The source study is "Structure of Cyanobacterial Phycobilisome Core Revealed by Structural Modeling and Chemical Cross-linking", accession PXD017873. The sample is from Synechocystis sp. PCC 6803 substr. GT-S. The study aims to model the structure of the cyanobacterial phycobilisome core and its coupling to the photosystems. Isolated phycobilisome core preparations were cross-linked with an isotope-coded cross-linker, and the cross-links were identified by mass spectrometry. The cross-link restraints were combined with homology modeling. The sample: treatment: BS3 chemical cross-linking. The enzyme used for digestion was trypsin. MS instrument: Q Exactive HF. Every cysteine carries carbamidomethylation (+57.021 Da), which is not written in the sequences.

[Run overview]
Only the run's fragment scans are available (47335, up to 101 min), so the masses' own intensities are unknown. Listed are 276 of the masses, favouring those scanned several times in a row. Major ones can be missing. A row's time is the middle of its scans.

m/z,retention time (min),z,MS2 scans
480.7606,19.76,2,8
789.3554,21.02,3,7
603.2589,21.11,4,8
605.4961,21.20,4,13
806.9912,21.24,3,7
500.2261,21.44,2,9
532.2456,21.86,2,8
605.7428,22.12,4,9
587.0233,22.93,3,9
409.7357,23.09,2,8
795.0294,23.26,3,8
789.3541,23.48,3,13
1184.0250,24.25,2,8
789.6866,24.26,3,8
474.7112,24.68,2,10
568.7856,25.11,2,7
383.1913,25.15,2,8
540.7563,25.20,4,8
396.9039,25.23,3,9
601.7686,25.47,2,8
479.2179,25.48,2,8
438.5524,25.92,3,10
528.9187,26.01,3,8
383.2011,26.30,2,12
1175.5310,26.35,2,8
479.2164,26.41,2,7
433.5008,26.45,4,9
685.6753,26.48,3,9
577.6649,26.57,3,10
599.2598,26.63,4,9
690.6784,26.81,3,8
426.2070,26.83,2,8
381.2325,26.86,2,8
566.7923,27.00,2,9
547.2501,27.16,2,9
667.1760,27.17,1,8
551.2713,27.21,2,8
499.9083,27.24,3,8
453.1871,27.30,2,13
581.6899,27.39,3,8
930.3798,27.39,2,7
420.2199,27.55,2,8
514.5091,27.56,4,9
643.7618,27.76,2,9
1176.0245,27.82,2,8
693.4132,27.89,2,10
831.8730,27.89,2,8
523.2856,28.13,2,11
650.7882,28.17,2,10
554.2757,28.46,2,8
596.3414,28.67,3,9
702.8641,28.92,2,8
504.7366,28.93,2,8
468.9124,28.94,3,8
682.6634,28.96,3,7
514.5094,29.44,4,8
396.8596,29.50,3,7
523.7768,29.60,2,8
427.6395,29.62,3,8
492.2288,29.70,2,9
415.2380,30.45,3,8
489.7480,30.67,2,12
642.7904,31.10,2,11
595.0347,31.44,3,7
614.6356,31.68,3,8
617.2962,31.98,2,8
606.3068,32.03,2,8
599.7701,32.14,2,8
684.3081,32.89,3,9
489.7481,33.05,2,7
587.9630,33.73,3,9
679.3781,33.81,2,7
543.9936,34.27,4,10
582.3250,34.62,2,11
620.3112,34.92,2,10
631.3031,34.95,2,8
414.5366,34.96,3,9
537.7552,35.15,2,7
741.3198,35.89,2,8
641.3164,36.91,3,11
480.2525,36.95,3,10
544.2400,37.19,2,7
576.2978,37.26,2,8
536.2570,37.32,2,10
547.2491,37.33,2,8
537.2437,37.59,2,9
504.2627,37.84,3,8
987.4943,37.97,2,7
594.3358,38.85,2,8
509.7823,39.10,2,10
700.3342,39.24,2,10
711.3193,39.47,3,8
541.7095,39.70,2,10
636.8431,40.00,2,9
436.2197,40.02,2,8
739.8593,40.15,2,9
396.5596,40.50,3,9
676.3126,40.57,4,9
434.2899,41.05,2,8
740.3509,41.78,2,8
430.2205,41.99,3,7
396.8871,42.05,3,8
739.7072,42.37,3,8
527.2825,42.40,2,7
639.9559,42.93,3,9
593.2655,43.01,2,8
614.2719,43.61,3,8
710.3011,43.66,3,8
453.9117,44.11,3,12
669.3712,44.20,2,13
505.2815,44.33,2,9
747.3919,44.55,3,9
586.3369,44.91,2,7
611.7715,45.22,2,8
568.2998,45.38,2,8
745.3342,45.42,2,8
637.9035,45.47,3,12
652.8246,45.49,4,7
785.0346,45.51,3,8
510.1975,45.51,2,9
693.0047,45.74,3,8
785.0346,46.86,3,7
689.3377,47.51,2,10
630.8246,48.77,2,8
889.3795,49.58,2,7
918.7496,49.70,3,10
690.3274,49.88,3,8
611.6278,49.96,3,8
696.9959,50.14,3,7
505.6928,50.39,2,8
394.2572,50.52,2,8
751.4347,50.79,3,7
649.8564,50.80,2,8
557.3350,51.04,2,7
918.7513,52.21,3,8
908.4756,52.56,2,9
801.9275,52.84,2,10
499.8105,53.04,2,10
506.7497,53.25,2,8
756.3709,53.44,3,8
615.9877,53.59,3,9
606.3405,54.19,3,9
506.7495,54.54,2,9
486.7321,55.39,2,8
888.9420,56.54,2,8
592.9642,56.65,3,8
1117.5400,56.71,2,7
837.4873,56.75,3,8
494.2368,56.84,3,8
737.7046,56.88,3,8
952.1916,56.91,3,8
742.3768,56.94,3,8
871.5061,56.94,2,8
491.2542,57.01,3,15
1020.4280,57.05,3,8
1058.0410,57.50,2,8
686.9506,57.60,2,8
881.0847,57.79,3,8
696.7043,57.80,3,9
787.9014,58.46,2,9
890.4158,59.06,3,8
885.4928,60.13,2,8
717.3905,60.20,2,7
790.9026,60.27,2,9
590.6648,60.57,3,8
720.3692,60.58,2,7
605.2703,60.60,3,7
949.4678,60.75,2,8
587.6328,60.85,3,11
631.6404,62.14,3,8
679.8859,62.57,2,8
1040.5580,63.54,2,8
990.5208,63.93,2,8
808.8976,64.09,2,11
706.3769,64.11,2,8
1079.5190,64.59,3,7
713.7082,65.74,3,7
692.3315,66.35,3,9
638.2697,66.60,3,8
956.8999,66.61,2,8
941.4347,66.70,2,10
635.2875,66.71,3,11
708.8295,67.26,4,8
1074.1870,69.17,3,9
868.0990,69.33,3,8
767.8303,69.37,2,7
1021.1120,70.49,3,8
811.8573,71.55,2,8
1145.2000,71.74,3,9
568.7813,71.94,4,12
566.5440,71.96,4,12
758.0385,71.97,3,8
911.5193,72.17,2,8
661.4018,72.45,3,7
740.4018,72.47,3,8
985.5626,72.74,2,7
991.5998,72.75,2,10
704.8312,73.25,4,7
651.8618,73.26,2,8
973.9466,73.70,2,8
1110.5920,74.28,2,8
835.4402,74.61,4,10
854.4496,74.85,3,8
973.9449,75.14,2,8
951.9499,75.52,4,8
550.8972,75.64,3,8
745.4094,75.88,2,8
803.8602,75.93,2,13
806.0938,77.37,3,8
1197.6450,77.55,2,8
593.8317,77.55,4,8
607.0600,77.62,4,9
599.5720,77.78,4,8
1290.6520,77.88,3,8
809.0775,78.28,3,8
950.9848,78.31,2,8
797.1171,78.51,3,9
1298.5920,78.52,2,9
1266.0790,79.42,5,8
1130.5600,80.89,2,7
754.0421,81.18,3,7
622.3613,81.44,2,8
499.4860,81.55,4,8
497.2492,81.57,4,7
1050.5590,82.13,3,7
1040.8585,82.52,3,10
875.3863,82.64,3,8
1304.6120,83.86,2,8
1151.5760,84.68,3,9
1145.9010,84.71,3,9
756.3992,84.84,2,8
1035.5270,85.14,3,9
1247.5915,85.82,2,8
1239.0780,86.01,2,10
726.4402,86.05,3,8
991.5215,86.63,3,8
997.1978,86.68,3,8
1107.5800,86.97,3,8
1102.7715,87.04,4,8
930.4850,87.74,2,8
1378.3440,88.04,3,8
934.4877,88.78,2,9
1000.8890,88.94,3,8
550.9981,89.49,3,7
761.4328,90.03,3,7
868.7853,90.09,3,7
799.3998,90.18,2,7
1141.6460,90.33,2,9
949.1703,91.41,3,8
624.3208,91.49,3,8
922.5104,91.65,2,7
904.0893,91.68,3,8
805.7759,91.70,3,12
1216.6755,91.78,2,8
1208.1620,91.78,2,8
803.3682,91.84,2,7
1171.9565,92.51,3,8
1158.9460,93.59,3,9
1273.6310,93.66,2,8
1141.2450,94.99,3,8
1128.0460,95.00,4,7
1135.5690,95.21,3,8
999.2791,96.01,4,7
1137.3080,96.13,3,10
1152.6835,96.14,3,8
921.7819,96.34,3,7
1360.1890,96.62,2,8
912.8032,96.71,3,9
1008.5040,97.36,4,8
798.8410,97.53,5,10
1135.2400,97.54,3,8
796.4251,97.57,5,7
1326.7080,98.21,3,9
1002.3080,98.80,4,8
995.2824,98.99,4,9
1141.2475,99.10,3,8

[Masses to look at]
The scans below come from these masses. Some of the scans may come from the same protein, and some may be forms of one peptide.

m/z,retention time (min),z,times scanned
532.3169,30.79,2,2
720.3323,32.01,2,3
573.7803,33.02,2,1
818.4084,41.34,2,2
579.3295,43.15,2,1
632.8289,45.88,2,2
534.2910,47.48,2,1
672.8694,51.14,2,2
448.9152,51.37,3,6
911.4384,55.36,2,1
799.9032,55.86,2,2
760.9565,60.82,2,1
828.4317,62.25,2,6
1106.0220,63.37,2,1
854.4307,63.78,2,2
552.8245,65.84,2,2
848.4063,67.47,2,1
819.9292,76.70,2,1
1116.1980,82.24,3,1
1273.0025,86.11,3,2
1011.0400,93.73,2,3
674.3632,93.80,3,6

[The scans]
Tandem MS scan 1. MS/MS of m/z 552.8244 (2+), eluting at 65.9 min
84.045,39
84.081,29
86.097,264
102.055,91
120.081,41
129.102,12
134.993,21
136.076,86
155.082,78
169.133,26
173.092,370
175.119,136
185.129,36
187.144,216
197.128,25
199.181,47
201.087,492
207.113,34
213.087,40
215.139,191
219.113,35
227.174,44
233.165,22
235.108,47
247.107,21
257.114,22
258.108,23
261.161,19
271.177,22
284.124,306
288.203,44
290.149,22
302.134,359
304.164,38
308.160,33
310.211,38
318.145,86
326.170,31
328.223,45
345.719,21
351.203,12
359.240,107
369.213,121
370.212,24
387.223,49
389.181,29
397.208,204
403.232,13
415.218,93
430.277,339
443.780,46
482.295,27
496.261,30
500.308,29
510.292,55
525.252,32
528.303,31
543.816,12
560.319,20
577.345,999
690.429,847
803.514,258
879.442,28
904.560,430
Peptide call: AETLLFAALR
Conf.: 99%
Ion assignments: y1 at 175.12, y2 at 288.20, y3 at 359.24, y4 at 430.28, y5 at 577.35, y6 at 690.43, y6++ at 345.72, y7 at 803.51, y8 at 904.56, b2 at 201.09, b3 at 302.13, b4 at 415.22, b5 at 528.30, y2-NH3 at 271.18, y5-NH3 at 560.32, y8-H2O++ at 443.78, b3-H2O at 284.12, b4-H2O at 397.21, b5-H2O at 510.29, a2 at 173.09, a4 at 387.22, a5 at 500.31, precursor-H2O++ at 543.82, int. AL at 185.13, int. TL-CO at 187.14, int. TL-H2O at 197.13, int. LL-CO at 199.18, int. TL at 215.14, int. FA at 219.11, int. LL at 227.17, int. LF-CO at 233.17, int. LF at 261.16, int. FAA at 290.15, int. TLL-H2O at 310.21, int. TLL at 328.22, int. LFAA at 403.23, imm(E-H2O) at 84.05, imm(L/I) at 86.10, imm(E) at 102.06, imm(F) at 120.08

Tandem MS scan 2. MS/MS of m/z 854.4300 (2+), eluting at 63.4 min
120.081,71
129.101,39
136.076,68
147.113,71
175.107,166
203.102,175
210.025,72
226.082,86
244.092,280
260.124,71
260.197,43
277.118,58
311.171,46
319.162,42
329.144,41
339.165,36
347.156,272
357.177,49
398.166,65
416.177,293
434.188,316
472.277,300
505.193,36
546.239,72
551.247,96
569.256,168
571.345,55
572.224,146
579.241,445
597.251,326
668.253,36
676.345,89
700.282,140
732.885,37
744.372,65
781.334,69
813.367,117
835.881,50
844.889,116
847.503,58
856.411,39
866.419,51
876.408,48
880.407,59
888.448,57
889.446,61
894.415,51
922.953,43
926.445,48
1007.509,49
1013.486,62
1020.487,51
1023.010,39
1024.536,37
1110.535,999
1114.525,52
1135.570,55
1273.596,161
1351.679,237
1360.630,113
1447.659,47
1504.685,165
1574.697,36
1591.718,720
Peptide call: ENLPDYEYIVPLDK
Conf.: 99%
Ion assignments: y1 at 147.11, y4 at 472.28, y5 at 571.35, y11 at 1351.68, y11++ at 676.35, y12++ at 732.89, b2 at 244.09, b3 at 357.18, b5 at 569.26, y1-H2O at 129.10, b2-H2O at 226.08, b3-H2O at 339.17, b5-H2O at 551.25, int. PDYE at 505.19, int. PDYEY at 668.25, imm(Y) at 136.08

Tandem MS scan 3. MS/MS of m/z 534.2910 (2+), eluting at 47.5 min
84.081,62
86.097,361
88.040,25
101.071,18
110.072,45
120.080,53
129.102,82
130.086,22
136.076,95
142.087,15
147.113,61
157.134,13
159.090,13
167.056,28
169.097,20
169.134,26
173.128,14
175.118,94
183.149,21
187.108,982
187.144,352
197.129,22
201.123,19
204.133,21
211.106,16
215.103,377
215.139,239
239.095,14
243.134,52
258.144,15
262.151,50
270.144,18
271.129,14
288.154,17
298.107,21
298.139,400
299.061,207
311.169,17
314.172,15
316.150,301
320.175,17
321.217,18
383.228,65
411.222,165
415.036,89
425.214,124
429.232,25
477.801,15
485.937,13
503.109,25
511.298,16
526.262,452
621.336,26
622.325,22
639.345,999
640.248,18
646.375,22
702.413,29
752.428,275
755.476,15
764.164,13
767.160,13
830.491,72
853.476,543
Peptide call: DVTILTYSR
Conf.: 99%
Ion assignments: y1 at 175.12, y2 at 262.15, y3 at 425.21, y4 at 526.26, y5 at 639.35, y5++ at 320.18, y6 at 752.43, y7 at 853.48, b2 at 215.10, b3 at 316.15, b4 at 429.23, y5-H2O at 621.34, y5-NH3 at 622.33, y5-H2O++ at 311.17, b3-H2O at 298.14, b4-H2O at 411.22, a1 at 88.04, a2 at 187.11, a3 at 288.15, int. VT-CO at 173.13, int. TI-CO at 187.14, int. TI-H2O at 197.13, int. VT at 201.12, int. TI at 215.14, imm(L/I) at 86.10, imm(Y) at 136.08

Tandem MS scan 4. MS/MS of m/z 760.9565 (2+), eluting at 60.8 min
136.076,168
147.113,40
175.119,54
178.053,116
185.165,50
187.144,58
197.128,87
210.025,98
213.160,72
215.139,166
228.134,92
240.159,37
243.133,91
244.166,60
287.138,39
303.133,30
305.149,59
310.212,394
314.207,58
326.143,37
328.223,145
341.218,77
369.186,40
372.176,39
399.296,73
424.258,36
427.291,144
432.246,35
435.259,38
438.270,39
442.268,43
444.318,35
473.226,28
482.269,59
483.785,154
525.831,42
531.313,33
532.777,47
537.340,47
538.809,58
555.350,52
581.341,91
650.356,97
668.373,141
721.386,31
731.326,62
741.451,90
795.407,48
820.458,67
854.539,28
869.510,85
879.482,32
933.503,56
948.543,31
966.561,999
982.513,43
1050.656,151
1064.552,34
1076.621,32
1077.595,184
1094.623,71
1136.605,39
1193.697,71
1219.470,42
Peptide call: LTIVQPPQIVDAVK
Conf.: 99%
Ion assignments: y1 at 147.11, y4 at 432.25, y5 at 531.31, y8 at 869.51, y8++ at 435.26, y9 at 966.56, y9++ at 483.79, y10 at 1094.62, y11 at 1193.70, b2 at 215.14, b3 at 328.22, b4 at 427.29, b5 at 555.35, y9-H2O at 948.54, y10-NH3 at 1077.60, y10-H2O++ at 538.81, b2-H2O at 197.13, b3-H2O at 310.21, b5-H2O at 537.34, a2 at 187.14, a4 at 399.30, int. IV-CO at 185.17, int. IV at 213.16, int. VQ at 228.13, int. TIV at 314.21, int. IVQ at 341.22, int. IVQP at 438.27, int. TIVQ at 442.27, int. PPQIVD at 650.36

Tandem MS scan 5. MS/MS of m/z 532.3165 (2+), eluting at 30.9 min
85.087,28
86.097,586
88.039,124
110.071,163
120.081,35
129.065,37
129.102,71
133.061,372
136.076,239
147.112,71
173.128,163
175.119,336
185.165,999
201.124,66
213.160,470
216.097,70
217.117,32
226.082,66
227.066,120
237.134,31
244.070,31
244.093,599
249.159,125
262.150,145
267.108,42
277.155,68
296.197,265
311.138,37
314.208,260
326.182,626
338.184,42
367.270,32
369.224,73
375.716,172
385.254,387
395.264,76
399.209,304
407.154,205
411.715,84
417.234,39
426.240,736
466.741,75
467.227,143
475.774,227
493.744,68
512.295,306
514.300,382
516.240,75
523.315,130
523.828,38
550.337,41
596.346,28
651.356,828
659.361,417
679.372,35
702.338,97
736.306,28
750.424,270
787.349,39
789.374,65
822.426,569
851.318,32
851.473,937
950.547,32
Peptide call: LVTVHEPIR
Conf.: 99%
Ion assignments: y1 at 175.12, y3 at 385.25, y4 at 514.30, y5 at 651.36, y5++ at 326.18, y6 at 750.42, y6++ at 375.72, y7 at 851.47, y7++ at 426.24, y8 at 950.55, y8++ at 475.77, b2 at 213.16, b3 at 314.21, b5 at 550.34, b6 at 679.37, y7-H2O++ at 417.23, b3-H2O at 296.20, b4-H2O at 395.26, a2 at 185.17, precursor-H2O++ at 523.32, int. VT-CO at 173.13, int. VT at 201.12, int. VH at 237.13, int. HE at 267.11, int. TVH at 338.18, int. TVHE at 467.23, imm(L/I) at 86.10, imm(H) at 110.07
Probably co-isolated: DQYFIHSR (2+, m/z 533.26): b2 at 244.09, y2 at 262.15, y3 at 399.21, b3 at 407.15, y4 at 512.30, y5 at 659.36, y6 at 822.43

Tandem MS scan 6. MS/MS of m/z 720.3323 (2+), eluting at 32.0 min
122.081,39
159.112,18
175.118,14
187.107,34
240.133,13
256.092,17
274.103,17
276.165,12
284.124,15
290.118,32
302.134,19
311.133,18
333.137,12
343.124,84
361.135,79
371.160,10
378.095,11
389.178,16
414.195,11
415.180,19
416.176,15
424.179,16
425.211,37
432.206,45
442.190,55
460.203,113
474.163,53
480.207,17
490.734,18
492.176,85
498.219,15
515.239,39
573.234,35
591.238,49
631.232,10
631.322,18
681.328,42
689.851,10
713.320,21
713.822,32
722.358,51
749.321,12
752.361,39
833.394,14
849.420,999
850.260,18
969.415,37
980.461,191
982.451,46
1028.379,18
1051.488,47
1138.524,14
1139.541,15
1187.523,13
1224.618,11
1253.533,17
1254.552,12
Peptide call: VSDSAMPAGNYATR
Conf.: 99%
Ion assignments: y1 at 175.12, y2 at 276.17, y6 at 681.33, y7 at 752.36, y8 at 849.42, y8++ at 425.21, y9 at 980.46, y9++ at 490.73, y10 at 1051.49, y11 at 1138.52, y12 at 1253.53, b2 at 187.11, b3 at 302.13, b5 at 460.20, b6 at 591.24, b3-H2O at 284.12, b4-H2O at 371.16, b5-H2O at 442.19, b6-H2O at 573.23, a2 at 159.11, a5 at 432.21, int. DSA-H2O at 256.09, int. DSA at 274.10, int. SAM at 290.12, int. SDSA at 361.14

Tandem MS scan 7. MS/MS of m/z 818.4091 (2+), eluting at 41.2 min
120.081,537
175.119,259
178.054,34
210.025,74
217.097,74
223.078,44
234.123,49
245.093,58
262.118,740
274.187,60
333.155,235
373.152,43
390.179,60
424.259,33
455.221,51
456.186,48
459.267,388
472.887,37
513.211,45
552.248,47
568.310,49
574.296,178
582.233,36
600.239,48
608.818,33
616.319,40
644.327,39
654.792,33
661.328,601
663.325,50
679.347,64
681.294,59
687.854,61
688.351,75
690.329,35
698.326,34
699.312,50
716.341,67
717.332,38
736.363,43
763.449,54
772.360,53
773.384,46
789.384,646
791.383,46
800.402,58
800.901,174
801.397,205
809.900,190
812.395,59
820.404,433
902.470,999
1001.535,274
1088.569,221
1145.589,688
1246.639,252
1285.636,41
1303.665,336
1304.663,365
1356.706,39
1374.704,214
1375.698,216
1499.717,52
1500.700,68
Peptide call: FNAGTGSVLQSDGQVR
Conf.: 99%
Ion assignments: y1 at 175.12, y2 at 274.19, y4 at 459.27, y5 at 574.30, y6 at 661.33, y7 at 789.38, y8 at 902.47, y9 at 1001.54, y10 at 1088.57, y11 at 1145.59, y12 at 1246.64, y13 at 1303.67, y14 at 1374.70, y14++ at 687.85, b2 at 262.12, b3 at 333.16, b4 at 390.18, y7-NH3 at 772.36, y15-NH3++ at 736.36, b2-NH3 at 245.09, b4-NH3 at 373.15, b8-H2O at 716.34, a2 at 234.12, precursor-NH3++ at 809.90, imm(F) at 120.08, y14++ isotope at 688.35, y13 isotope at 1304.66, y14 isotope at 1375.70

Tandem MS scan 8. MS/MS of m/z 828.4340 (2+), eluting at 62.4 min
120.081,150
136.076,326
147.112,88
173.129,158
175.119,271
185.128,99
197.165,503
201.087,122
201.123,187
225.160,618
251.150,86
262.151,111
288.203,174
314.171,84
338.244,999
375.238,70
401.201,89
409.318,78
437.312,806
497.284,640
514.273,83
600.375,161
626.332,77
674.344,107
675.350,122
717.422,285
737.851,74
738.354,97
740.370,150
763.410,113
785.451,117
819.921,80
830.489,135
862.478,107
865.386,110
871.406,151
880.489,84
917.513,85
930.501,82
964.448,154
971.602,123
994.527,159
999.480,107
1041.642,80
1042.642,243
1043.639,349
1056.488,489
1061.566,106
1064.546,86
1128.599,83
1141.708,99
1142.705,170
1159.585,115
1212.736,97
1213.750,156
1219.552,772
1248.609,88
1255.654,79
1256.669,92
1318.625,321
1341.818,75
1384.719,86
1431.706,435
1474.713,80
Peptide call: TVAELM[Oxidation]NYGATLLSR with an M+1 precursor
Conf.: 80%
Ion assignments: y1 at 175.12, y2 at 262.15, y3 at 375.24, y7 at 717.42, y8 at 880.49, y9 at 994.53, b2 at 201.12, b4 at 401.20, y8-H2O at 862.48, a2 at 173.13, imm(Y) at 136.08

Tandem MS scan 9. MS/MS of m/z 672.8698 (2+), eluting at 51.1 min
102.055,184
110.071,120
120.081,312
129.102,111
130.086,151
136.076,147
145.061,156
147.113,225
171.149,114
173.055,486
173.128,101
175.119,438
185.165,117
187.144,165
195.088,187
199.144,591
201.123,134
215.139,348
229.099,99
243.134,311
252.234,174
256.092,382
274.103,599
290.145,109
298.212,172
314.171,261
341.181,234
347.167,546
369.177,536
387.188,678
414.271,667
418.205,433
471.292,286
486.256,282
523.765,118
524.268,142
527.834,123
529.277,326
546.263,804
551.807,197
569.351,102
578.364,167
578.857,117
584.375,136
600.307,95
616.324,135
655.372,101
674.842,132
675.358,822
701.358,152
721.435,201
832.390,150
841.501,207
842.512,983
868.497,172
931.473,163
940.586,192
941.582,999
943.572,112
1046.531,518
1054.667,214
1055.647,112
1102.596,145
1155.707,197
Peptide call: LEAYFHAVPGLK
Conf.: 99%
Ion assignments: y1 at 147.11, y4 at 414.27, y6 at 584.38, y7 at 721.44, y8 at 868.50, y10 at 1102.60, y10++ at 551.81, y11++ at 616.32, b2 at 243.13, b3 at 314.17, b7 at 832.39, b8 at 931.47, y1-H2O at 129.10, y1-NH3 at 130.09, a2 at 215.14, imm(E) at 102.06, imm(H) at 110.07, imm(F) at 120.08, imm(Y) at 136.08

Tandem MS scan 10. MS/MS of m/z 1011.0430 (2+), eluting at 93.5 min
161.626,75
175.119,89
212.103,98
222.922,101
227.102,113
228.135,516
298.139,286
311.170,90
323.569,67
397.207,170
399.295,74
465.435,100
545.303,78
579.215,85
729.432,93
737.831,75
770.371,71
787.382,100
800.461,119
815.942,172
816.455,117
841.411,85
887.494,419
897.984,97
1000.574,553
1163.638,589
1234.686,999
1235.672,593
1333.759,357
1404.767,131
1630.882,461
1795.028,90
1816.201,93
Peptide call: LNYPEAVAYISAAILEGAR
Conf.: 99%
Ion assignments: y1 at 175.12, y5 at 545.30, y7 at 729.43, y8 at 800.46, y9 at 887.49, y10 at 1000.57, y11 at 1163.64, y12 at 1234.69, y13 at 1333.76, y14 at 1404.77, y16 at 1630.88, y16++ at 815.94, b2 at 228.14, b7-NH3 at 770.37, b8-NH3 at 841.41, int. PE at 227.10, int. PEA at 298.14, int. PEAV at 397.21

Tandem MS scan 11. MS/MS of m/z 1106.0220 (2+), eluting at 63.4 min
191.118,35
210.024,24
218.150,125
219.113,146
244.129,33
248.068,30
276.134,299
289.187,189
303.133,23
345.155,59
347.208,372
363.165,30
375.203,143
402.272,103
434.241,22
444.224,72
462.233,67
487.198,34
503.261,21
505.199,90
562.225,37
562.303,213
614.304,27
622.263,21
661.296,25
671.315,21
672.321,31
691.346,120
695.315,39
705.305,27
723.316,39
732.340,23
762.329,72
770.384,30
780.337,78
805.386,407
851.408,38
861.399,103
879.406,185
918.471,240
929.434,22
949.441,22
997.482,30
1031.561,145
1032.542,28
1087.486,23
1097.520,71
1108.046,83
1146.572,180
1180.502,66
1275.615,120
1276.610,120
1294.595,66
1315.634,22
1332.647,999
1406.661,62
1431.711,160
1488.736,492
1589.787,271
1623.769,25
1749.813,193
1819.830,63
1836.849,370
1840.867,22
Peptide call: FAGVSCTGVGEDIINECLAAK
Conf.: 99%
Ion assignments: y2 at 218.15, y3 at 289.19, y4 at 402.27, y5 at 562.30, y6 at 691.35, y7 at 805.39, y8 at 918.47, y9 at 1031.56, y10 at 1146.57, y11 at 1275.62, y12 at 1332.65, y13 at 1431.71, y14 at 1488.74, y15 at 1589.79, y16 at 1749.81, y17 at 1836.85, b2 at 219.11, b3 at 276.13, b4 at 375.20, b5 at 462.23, b6 at 622.26, b7 at 723.32, b8 at 780.34, b9 at 879.41, b12 at 1180.50, b14 at 1406.66, y12-NH3 at 1315.63, y17-NH3 at 1819.83, b5-H2O at 444.22, b7-H2O at 705.31, b8-H2O at 762.33, b9-H2O at 861.40, a2 at 191.12, a4 at 347.21, a5 at 434.24, a7 at 695.32, a9 at 851.41, precursor-NH3++ at 1097.52, int. GVS at 244.13, int. SC at 248.07, y11 isotope at 1276.61

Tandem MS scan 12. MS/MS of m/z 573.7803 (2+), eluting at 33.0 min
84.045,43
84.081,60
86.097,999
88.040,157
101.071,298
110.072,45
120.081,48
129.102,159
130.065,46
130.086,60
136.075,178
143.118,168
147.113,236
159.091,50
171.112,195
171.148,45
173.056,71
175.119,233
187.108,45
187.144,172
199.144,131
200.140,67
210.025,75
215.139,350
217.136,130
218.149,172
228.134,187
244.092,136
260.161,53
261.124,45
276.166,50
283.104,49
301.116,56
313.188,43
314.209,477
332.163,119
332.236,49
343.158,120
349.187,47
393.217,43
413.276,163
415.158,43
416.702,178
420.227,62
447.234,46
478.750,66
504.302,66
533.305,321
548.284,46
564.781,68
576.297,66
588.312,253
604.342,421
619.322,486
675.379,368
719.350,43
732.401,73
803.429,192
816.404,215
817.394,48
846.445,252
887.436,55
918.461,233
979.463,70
Peptide call: DGQNLAQAMAK
Conf.: 99%
Ion assignments: y1 at 147.11, y2 at 218.15, y3 at 349.19, y4 at 420.23, y5 at 548.28, y6 at 619.32, y7 at 732.40, y8 at 846.45, b2 at 173.06, b3 at 301.12, b4 at 415.16, y1-H2O at 129.10, y1-NH3 at 130.09, y2-H2O at 200.14, y3-NH3 at 332.16, b3-H2O at 283.10, a1 at 88.04, precursor-H2O++ at 564.78, int. LAQ at 313.19, imm(Q-NH3) at 84.05, imm(K-NH3) at 84.08, imm(L/I) at 86.10, imm(Q) at 101.07

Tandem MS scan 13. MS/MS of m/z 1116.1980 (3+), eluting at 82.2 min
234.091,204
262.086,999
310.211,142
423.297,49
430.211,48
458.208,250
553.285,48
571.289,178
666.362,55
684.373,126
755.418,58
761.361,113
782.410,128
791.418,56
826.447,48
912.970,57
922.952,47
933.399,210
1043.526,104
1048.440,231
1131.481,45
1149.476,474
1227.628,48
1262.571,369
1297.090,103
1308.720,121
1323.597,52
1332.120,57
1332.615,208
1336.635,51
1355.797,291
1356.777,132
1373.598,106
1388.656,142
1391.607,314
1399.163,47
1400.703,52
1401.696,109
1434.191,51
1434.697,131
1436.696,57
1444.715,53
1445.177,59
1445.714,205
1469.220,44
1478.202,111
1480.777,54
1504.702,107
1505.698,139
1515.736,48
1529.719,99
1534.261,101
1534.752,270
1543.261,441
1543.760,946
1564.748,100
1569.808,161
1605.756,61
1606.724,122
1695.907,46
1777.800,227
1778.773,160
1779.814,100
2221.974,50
Peptide call: TCPVLLAAYHTGTAIGDTLELTDGDHYGNASI
Conf.: 99%
Ion assignments: y7 at 761.36, y9 at 933.40, y10 at 1048.44, y11 at 1149.48, y12 at 1262.57, y13 at 1391.61, y14 at 1504.70, y15 at 1605.76, y17 at 1777.80, y26++ at 1332.12, y27++ at 1388.66, y28++ at 1445.18, y30++ at 1543.26, b2 at 262.09, b4 at 458.21, b5 at 571.29, b6 at 684.37, b7 at 755.42, b8 at 826.45, b11 at 1227.63, b15 at 1569.81, b30++ at 1564.75, y11-H2O at 1131.48, y13-H2O at 1373.60, y26-NH3++ at 1323.60, y28-NH3++ at 1436.70, y30-H2O++ at 1534.26, y30-NH3++ at 1534.75, b5-H2O at 553.29, b6-H2O at 666.36, b27-H2O++ at 1434.70, a2 at 234.09, a4 at 430.21, int. PVL at 310.21, int. PVLL at 423.30, y14 isotope at 1505.70, y30++ isotope at 1543.76

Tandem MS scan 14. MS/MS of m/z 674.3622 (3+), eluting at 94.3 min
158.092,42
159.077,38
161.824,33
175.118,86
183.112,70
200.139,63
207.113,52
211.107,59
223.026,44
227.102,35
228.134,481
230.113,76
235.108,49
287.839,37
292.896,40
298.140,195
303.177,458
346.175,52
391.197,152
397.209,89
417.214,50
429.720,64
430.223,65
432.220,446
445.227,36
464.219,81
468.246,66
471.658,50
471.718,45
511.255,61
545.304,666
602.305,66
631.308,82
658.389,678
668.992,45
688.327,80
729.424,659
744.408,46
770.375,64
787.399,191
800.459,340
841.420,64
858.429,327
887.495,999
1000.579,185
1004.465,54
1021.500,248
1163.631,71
Same neutral mass as scan 10, at another charge. Shared peaks include that scan's b2, y1, y5, y7, y8, y9, y10 and y11.
Peptide call: LNYPEAVAYISAAILEGAR
Conf.: 99%
Ion assignments: y1 at 175.12, y3 at 303.18, y4 at 432.22, y5 at 545.30, y6 at 658.39, y7 at 729.42, y8 at 800.46, y9 at 887.50, y10 at 1000.58, y11 at 1163.63, b2 at 228.13, b3 at 391.20, b6 at 688.33, b7 at 787.40, b8 at 858.43, b9 at 1021.50, y1-NH3 at 158.09, b2-NH3 at 211.11, b7-NH3 at 770.38, b9-NH3 at 1004.47, a2 at 200.14, int. SA at 159.08, int. AY-CO at 207.11, int. PE at 227.10, int. SAA at 230.11, int. AY at 235.11, int. PEA at 298.14, int. PEAV at 397.21, int. PEAVA at 468.25, int. PEAVAY at 631.31

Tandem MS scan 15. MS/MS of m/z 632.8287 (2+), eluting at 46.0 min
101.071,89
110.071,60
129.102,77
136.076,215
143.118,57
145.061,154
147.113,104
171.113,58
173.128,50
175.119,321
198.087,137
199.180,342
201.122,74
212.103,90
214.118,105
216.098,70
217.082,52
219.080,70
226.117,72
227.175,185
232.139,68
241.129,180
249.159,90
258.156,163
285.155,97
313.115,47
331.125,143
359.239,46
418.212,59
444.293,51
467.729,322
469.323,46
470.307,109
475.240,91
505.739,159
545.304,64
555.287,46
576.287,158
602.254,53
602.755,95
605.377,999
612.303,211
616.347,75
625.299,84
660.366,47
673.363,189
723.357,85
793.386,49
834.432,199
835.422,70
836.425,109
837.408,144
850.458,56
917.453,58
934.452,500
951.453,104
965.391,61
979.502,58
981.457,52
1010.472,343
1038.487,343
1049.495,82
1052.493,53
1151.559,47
Peptide call: ILSDYGAADLAR
Conf.: 99%
Ion assignments: y1 at 175.12, y3 at 359.24, y5 at 545.30, y6 at 616.35, y7 at 673.36, y8 at 836.43, y9 at 951.45, y10 at 1038.49, y11 at 1151.56, y11++ at 576.29, b2 at 227.18, a2 at 199.18, imm(Y) at 136.08

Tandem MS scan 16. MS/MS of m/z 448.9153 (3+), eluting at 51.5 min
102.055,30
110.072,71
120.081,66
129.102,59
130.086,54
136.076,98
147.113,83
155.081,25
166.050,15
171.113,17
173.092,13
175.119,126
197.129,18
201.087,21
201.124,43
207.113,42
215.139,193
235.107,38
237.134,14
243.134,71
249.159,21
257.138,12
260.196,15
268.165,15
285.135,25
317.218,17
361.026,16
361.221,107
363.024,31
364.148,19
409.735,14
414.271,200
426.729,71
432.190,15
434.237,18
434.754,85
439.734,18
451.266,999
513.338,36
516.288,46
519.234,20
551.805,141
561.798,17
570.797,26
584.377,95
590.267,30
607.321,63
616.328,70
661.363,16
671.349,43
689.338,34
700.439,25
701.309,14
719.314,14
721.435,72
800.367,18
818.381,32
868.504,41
The same neutral mass as scan 9, in a different charge state and at about the same time. Recurring here: scan 9's b2, y1, y4, y6, y7, y8, y10++ and y11++.
Peptide call: LEAYFHAVPGLK
Conf.: 99%
Ion assignments: y1 at 147.11, y2 at 260.20, y3 at 317.22, y4 at 414.27, y5 at 513.34, y6 at 584.38, y7 at 721.44, y7++ at 361.22, y8 at 868.50, y8++ at 434.75, y9++ at 516.29, y10++ at 551.81, y11++ at 616.33, b2 at 243.13, y1-H2O at 129.10, y1-NH3 at 130.09, y11-H2O++ at 607.32, a2 at 215.14, int. PG at 155.08, int. AV at 171.11, int. EA-CO at 173.09, int. VP at 197.13, int. EA at 201.09, int. AY-CO at 207.11, int. AY at 235.11, int. FH-CO at 257.14, int. AVP at 268.17, int. FH at 285.14, int. EAY at 364.15, int. AYFH at 519.23, imm(E) at 102.06, imm(H) at 110.07, imm(F) at 120.08, imm(Y) at 136.08

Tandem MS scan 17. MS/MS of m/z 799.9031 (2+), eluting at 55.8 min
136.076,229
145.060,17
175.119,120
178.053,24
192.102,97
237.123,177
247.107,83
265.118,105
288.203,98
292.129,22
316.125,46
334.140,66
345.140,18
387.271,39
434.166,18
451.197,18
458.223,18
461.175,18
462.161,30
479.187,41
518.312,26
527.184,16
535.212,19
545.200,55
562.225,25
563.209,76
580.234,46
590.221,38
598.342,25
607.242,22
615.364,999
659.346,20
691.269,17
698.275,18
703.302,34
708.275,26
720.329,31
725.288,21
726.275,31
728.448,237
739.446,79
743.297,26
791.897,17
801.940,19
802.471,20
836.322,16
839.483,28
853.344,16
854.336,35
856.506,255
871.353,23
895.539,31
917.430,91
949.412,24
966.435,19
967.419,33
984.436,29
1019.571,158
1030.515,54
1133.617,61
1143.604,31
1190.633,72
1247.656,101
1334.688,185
Peptide call: YTSGGNYQIPMVIR
Conf.: 99%
Ion assignments: y1 at 175.12, y2 at 288.20, y3 at 387.27, y4 at 518.31, y5 at 615.36, y6 at 728.45, y7 at 856.51, y8 at 1019.57, y9 at 1133.62, y10 at 1190.63, y11 at 1247.66, y12 at 1334.69, b2 at 265.12, b6 at 580.23, b7 at 743.30, b8 at 871.35, b9 at 984.44, y5-NH3 at 598.34, y7-NH3 at 839.48, b2-H2O at 247.11, b3-H2O at 334.14, b6-H2O at 562.23, b6-NH3 at 563.21, b7-H2O at 725.29, b7-NH3 at 726.28, b8-H2O at 853.34, b8-NH3 at 854.34, b9-H2O at 966.44, b9-NH3 at 967.42, a2 at 237.12, int. SG at 145.06, int. YQ at 292.13, int. SGGN at 316.13, imm(Y) at 136.08

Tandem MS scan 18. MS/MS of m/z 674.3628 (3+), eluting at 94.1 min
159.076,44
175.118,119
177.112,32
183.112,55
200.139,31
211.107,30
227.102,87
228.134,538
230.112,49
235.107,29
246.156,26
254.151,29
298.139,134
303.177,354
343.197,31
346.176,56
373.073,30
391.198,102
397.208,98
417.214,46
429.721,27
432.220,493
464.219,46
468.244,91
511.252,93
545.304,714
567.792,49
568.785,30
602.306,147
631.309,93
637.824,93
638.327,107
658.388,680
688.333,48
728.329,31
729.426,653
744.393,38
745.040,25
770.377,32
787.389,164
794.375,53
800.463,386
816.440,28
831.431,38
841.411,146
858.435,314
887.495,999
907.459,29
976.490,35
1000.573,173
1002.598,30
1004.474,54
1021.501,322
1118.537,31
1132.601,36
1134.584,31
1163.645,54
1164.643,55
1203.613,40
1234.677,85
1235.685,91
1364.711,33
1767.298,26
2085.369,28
Same precursor as scan 14 and at about the same time. Recurring here: scan 14's y4, y5, y6, y7, y8, y9, y10 and y11.
Peptide call: LNYPEAVAYISAAILEGAR
Conf.: 99%
Ion assignments: y1 at 175.12, y2 at 246.16, y3 at 303.18, y4 at 432.22, y5 at 545.30, y6 at 658.39, y7 at 729.43, y8 at 800.46, y9 at 887.50, y10 at 1000.57, y11 at 1163.65, y12 at 1234.68, b2 at 228.13, b3 at 391.20, b6 at 688.33, b8 at 858.44, b9 at 1021.50, b10 at 1134.58, b2-NH3 at 211.11, b7-NH3 at 770.38, b8-NH3 at 841.41, b9-NH3 at 1004.47, b11-H2O at 1203.61, a2 at 200.14, int. SA at 159.08, int. PE at 227.10, int. SAA at 230.11, int. AY at 235.11, int. PEA at 298.14, int. ISAA at 343.20, int. PEAV at 397.21, int. PEAVA at 468.24, int. PEAVAY at 631.31, y11 isotope at 1164.64, y12 isotope at 1235.69

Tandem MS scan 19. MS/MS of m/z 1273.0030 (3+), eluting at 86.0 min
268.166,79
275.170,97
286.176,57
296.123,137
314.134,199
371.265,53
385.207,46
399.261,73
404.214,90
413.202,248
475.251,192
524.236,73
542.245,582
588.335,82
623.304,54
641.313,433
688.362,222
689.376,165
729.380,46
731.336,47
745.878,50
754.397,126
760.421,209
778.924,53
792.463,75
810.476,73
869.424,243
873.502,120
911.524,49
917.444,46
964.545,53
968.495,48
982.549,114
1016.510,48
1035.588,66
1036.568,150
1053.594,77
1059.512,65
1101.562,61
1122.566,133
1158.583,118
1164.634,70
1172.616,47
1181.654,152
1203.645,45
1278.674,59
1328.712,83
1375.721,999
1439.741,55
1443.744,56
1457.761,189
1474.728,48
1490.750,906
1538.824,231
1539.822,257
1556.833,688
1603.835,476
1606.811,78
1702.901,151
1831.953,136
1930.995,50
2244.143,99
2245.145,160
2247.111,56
Peptide call: none found

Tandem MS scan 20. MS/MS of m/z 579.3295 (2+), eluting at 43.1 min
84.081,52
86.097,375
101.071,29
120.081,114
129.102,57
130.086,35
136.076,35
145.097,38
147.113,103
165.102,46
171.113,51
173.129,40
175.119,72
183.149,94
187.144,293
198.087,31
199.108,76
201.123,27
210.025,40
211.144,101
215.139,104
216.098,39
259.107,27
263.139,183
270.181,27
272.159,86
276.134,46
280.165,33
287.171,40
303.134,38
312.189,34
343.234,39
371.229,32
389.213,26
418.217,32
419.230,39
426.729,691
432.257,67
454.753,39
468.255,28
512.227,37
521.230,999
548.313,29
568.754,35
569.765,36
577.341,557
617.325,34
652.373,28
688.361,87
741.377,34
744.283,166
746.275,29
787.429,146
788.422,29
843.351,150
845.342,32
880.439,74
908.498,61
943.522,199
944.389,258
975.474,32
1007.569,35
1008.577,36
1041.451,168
Peptide call: TIGVVALDANGK
Conf.: 99%
Ion assignments: y1 at 147.11, y4 at 389.21, y6 at 617.33, y7 at 688.36, y8 at 787.43, y10 at 943.52, b2 at 215.14, b3 at 272.16, b4 at 371.23, y1-H2O at 129.10, y1-NH3 at 130.09, a2 at 187.14, a4 at 343.23, int. IGV at 270.18, imm(K-NH3) at 84.08, imm(L/I) at 86.10

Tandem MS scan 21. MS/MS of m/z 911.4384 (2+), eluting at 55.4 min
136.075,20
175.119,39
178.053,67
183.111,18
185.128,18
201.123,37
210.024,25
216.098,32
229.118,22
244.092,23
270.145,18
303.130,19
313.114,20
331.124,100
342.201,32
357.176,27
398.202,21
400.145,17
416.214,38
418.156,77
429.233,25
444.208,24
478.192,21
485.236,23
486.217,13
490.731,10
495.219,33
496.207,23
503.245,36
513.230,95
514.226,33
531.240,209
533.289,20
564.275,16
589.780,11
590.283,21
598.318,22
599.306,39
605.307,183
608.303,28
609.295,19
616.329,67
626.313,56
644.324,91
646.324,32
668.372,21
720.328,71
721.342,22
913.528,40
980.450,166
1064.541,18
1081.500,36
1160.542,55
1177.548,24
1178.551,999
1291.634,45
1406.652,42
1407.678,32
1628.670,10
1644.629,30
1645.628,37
Peptide call: LSSQDIPTPYN[Deamidated]GMLER
Conf.: 99%
Ion assignments: y1 at 175.12, y5 at 605.31, y6 at 720.33, y8 at 980.45, y8++ at 490.73, y9 at 1081.50, y10 at 1178.55, y10++ at 589.78, y11 at 1291.63, y11++ at 646.32, y12 at 1406.65, b2 at 201.12, b4 at 416.21, b5 at 531.24, b6 at 644.32, y10-H2O at 1160.54, b2-H2O at 183.11, b3-H2O at 270.15, b4-H2O at 398.20, b5-H2O at 513.23, b6-H2O at 626.31, a5 at 503.25, a6 at 616.33, int. SQ at 216.10, int. DI at 229.12, int. QD at 244.09, int. SSQ at 303.13, int. SQD-H2O at 313.11, int. SQD at 331.12, int. QDI at 357.18, int. SSQD at 418.16, int. SQDI at 444.21, imm(Y) at 136.08

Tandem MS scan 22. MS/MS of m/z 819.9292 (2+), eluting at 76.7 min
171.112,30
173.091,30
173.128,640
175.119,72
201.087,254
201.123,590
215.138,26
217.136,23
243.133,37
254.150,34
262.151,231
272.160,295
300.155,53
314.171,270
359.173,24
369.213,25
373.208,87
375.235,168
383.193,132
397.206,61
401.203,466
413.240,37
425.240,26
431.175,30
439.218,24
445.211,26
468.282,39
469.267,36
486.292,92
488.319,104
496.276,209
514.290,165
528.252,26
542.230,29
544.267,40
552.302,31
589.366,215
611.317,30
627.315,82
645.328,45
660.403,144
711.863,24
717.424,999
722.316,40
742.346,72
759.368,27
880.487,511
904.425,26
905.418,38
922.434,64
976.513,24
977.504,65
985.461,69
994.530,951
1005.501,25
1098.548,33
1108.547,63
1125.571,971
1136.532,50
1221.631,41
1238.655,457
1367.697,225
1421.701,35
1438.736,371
Peptide call: TVAELMNYGATLLSR
Conf.: 99%
Ion assignments: y1 at 175.12, y2 at 262.15, y3 at 375.24, y4 at 488.32, y5 at 589.37, y6 at 660.40, y7 at 717.42, y8 at 880.49, y9 at 994.53, y10 at 1125.57, y11 at 1238.66, y12 at 1367.70, y13 at 1438.74, b2 at 201.12, b3 at 272.16, b4 at 401.20, b5 at 514.29, b6 at 645.33, b7 at 759.37, b8 at 922.43, y9-H2O at 976.51, y9-NH3 at 977.50, y10-NH3 at 1108.55, y11-NH3 at 1221.63, y11-NH3++ at 611.32, y13-NH3 at 1421.70, b3-H2O at 254.15, b4-H2O at 383.19, b5-H2O at 496.28, b6-H2O at 627.32, b7-NH3 at 742.35, b8-H2O at 904.43, a2 at 173.13, a4 at 373.21, a5 at 486.29, int. VA at 171.11, int. AT at 173.09, int. AE at 201.09, int. TL at 215.14, int. EL at 243.13, int. VAE at 300.16, int. AEL at 314.17, int. LMN at 359.17, int. VAEL at 413.24, int. AELM at 445.21

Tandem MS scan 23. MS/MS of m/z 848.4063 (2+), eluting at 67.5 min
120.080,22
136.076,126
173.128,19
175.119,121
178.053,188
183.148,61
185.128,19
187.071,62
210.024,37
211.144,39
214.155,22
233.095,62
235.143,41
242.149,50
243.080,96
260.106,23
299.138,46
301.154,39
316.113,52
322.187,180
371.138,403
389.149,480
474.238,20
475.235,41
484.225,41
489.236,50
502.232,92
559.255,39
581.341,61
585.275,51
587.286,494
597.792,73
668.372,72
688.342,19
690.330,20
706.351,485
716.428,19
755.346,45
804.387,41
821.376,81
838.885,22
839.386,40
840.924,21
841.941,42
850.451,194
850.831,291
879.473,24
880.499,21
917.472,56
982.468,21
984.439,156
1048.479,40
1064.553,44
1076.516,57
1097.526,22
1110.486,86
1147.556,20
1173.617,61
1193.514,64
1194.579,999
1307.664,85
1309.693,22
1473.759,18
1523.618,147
Peptide call: EMQLPIYDPATDFR
Conf.: 99%
Ion assignments: y1 at 175.12, y2 at 322.19, y6 at 706.35, y7 at 821.38, y8 at 984.44, y9 at 1097.53, y10 at 1194.58, y10++ at 597.79, y11 at 1307.66, b3 at 389.15, b4 at 502.23, y6-H2O at 688.34, b2-H2O at 243.08, b3-H2O at 371.14, b4-H2O at 484.23, a2 at 233.10, a4 at 474.24, int. LP-CO at 183.15, int. LP at 211.14, int. QL-CO at 214.16, int. QL at 242.15, int. MQ at 260.11, int. PIYD at 489.24, imm(F) at 120.08, imm(Y) at 136.08

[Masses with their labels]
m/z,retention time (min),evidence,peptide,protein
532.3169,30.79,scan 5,LVTVHEPIR,ureA
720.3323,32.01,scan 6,VSDSAMPAGNYATR,sll0422
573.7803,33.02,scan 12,DGQNLAQAMAK,sll0422
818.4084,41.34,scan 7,FNAGTGSVLQSDGQVR,sll0422
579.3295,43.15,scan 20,TIGVVALDANGK,sll0422
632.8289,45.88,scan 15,ILSDYGAADLAR,sll0422
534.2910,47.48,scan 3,DVTILTYSR,pdhB
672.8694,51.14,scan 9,LEAYFHAVPGLK,pdhB
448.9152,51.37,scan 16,LEAYFHAVPGLK,pdhB
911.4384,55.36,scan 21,LSSQDIPTPYN[Deamidated]GMLER,pdhB
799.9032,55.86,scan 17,YTSGGNYQIPMVIR,pdhB
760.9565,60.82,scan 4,LTIVQPPQIVDAVK,pdhB
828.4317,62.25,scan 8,TVAELM[Oxidation]NYGATLLSR with an M+1 precursor (uncertain),"ureA, if the peptide is right"
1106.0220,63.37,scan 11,FAGVSCTGVGEDIINECLAAK,sll0422
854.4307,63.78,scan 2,ENLPDYEYIVPLDK,pdhB
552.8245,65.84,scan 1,AETLLFAALR,pdhB
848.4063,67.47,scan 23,EMQLPIYDPATDFR,sll0422
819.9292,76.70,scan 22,TVAELMNYGATLLSR,ureA
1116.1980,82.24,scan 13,TCPVLLAAYHTGTAIGDTLELTDGDHYGNASI,sll0422
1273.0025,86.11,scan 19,unlabelled,-
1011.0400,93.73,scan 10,LNYPEAVAYISAAILEGAR,ureA
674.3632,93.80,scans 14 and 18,LNYPEAVAYISAAILEGAR,ureA

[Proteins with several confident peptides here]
- Scans 1, 2, 3, 4, 9, 16, 17 and 21: 7 peptides of Pyruvate dehydrogenase E1 beta subunit (pdhB, P73405). These scans cover residues 2-11, 103-116, 133-144, 181-194, 203-211 and 291-320 of its 324 residues.
- Scans 5, 10, 14, 18 and 22: 3 peptides of Urease subunit gamma (ureA, P73796). These scans cover residues 30-48, 52-66 and 92-100 of its 100 residues. Scan 8 may belong here too.
- Scans 6, 7, 11, 12, 13, 15, 20 and 23: 8 peptides of Isoaspartyl peptidase/L-asparaginase (sll0422, P74383). These scans cover residues 61-76, 115-140, 173-184, 202-236, 243-253 and 281-312 of its 329 residues.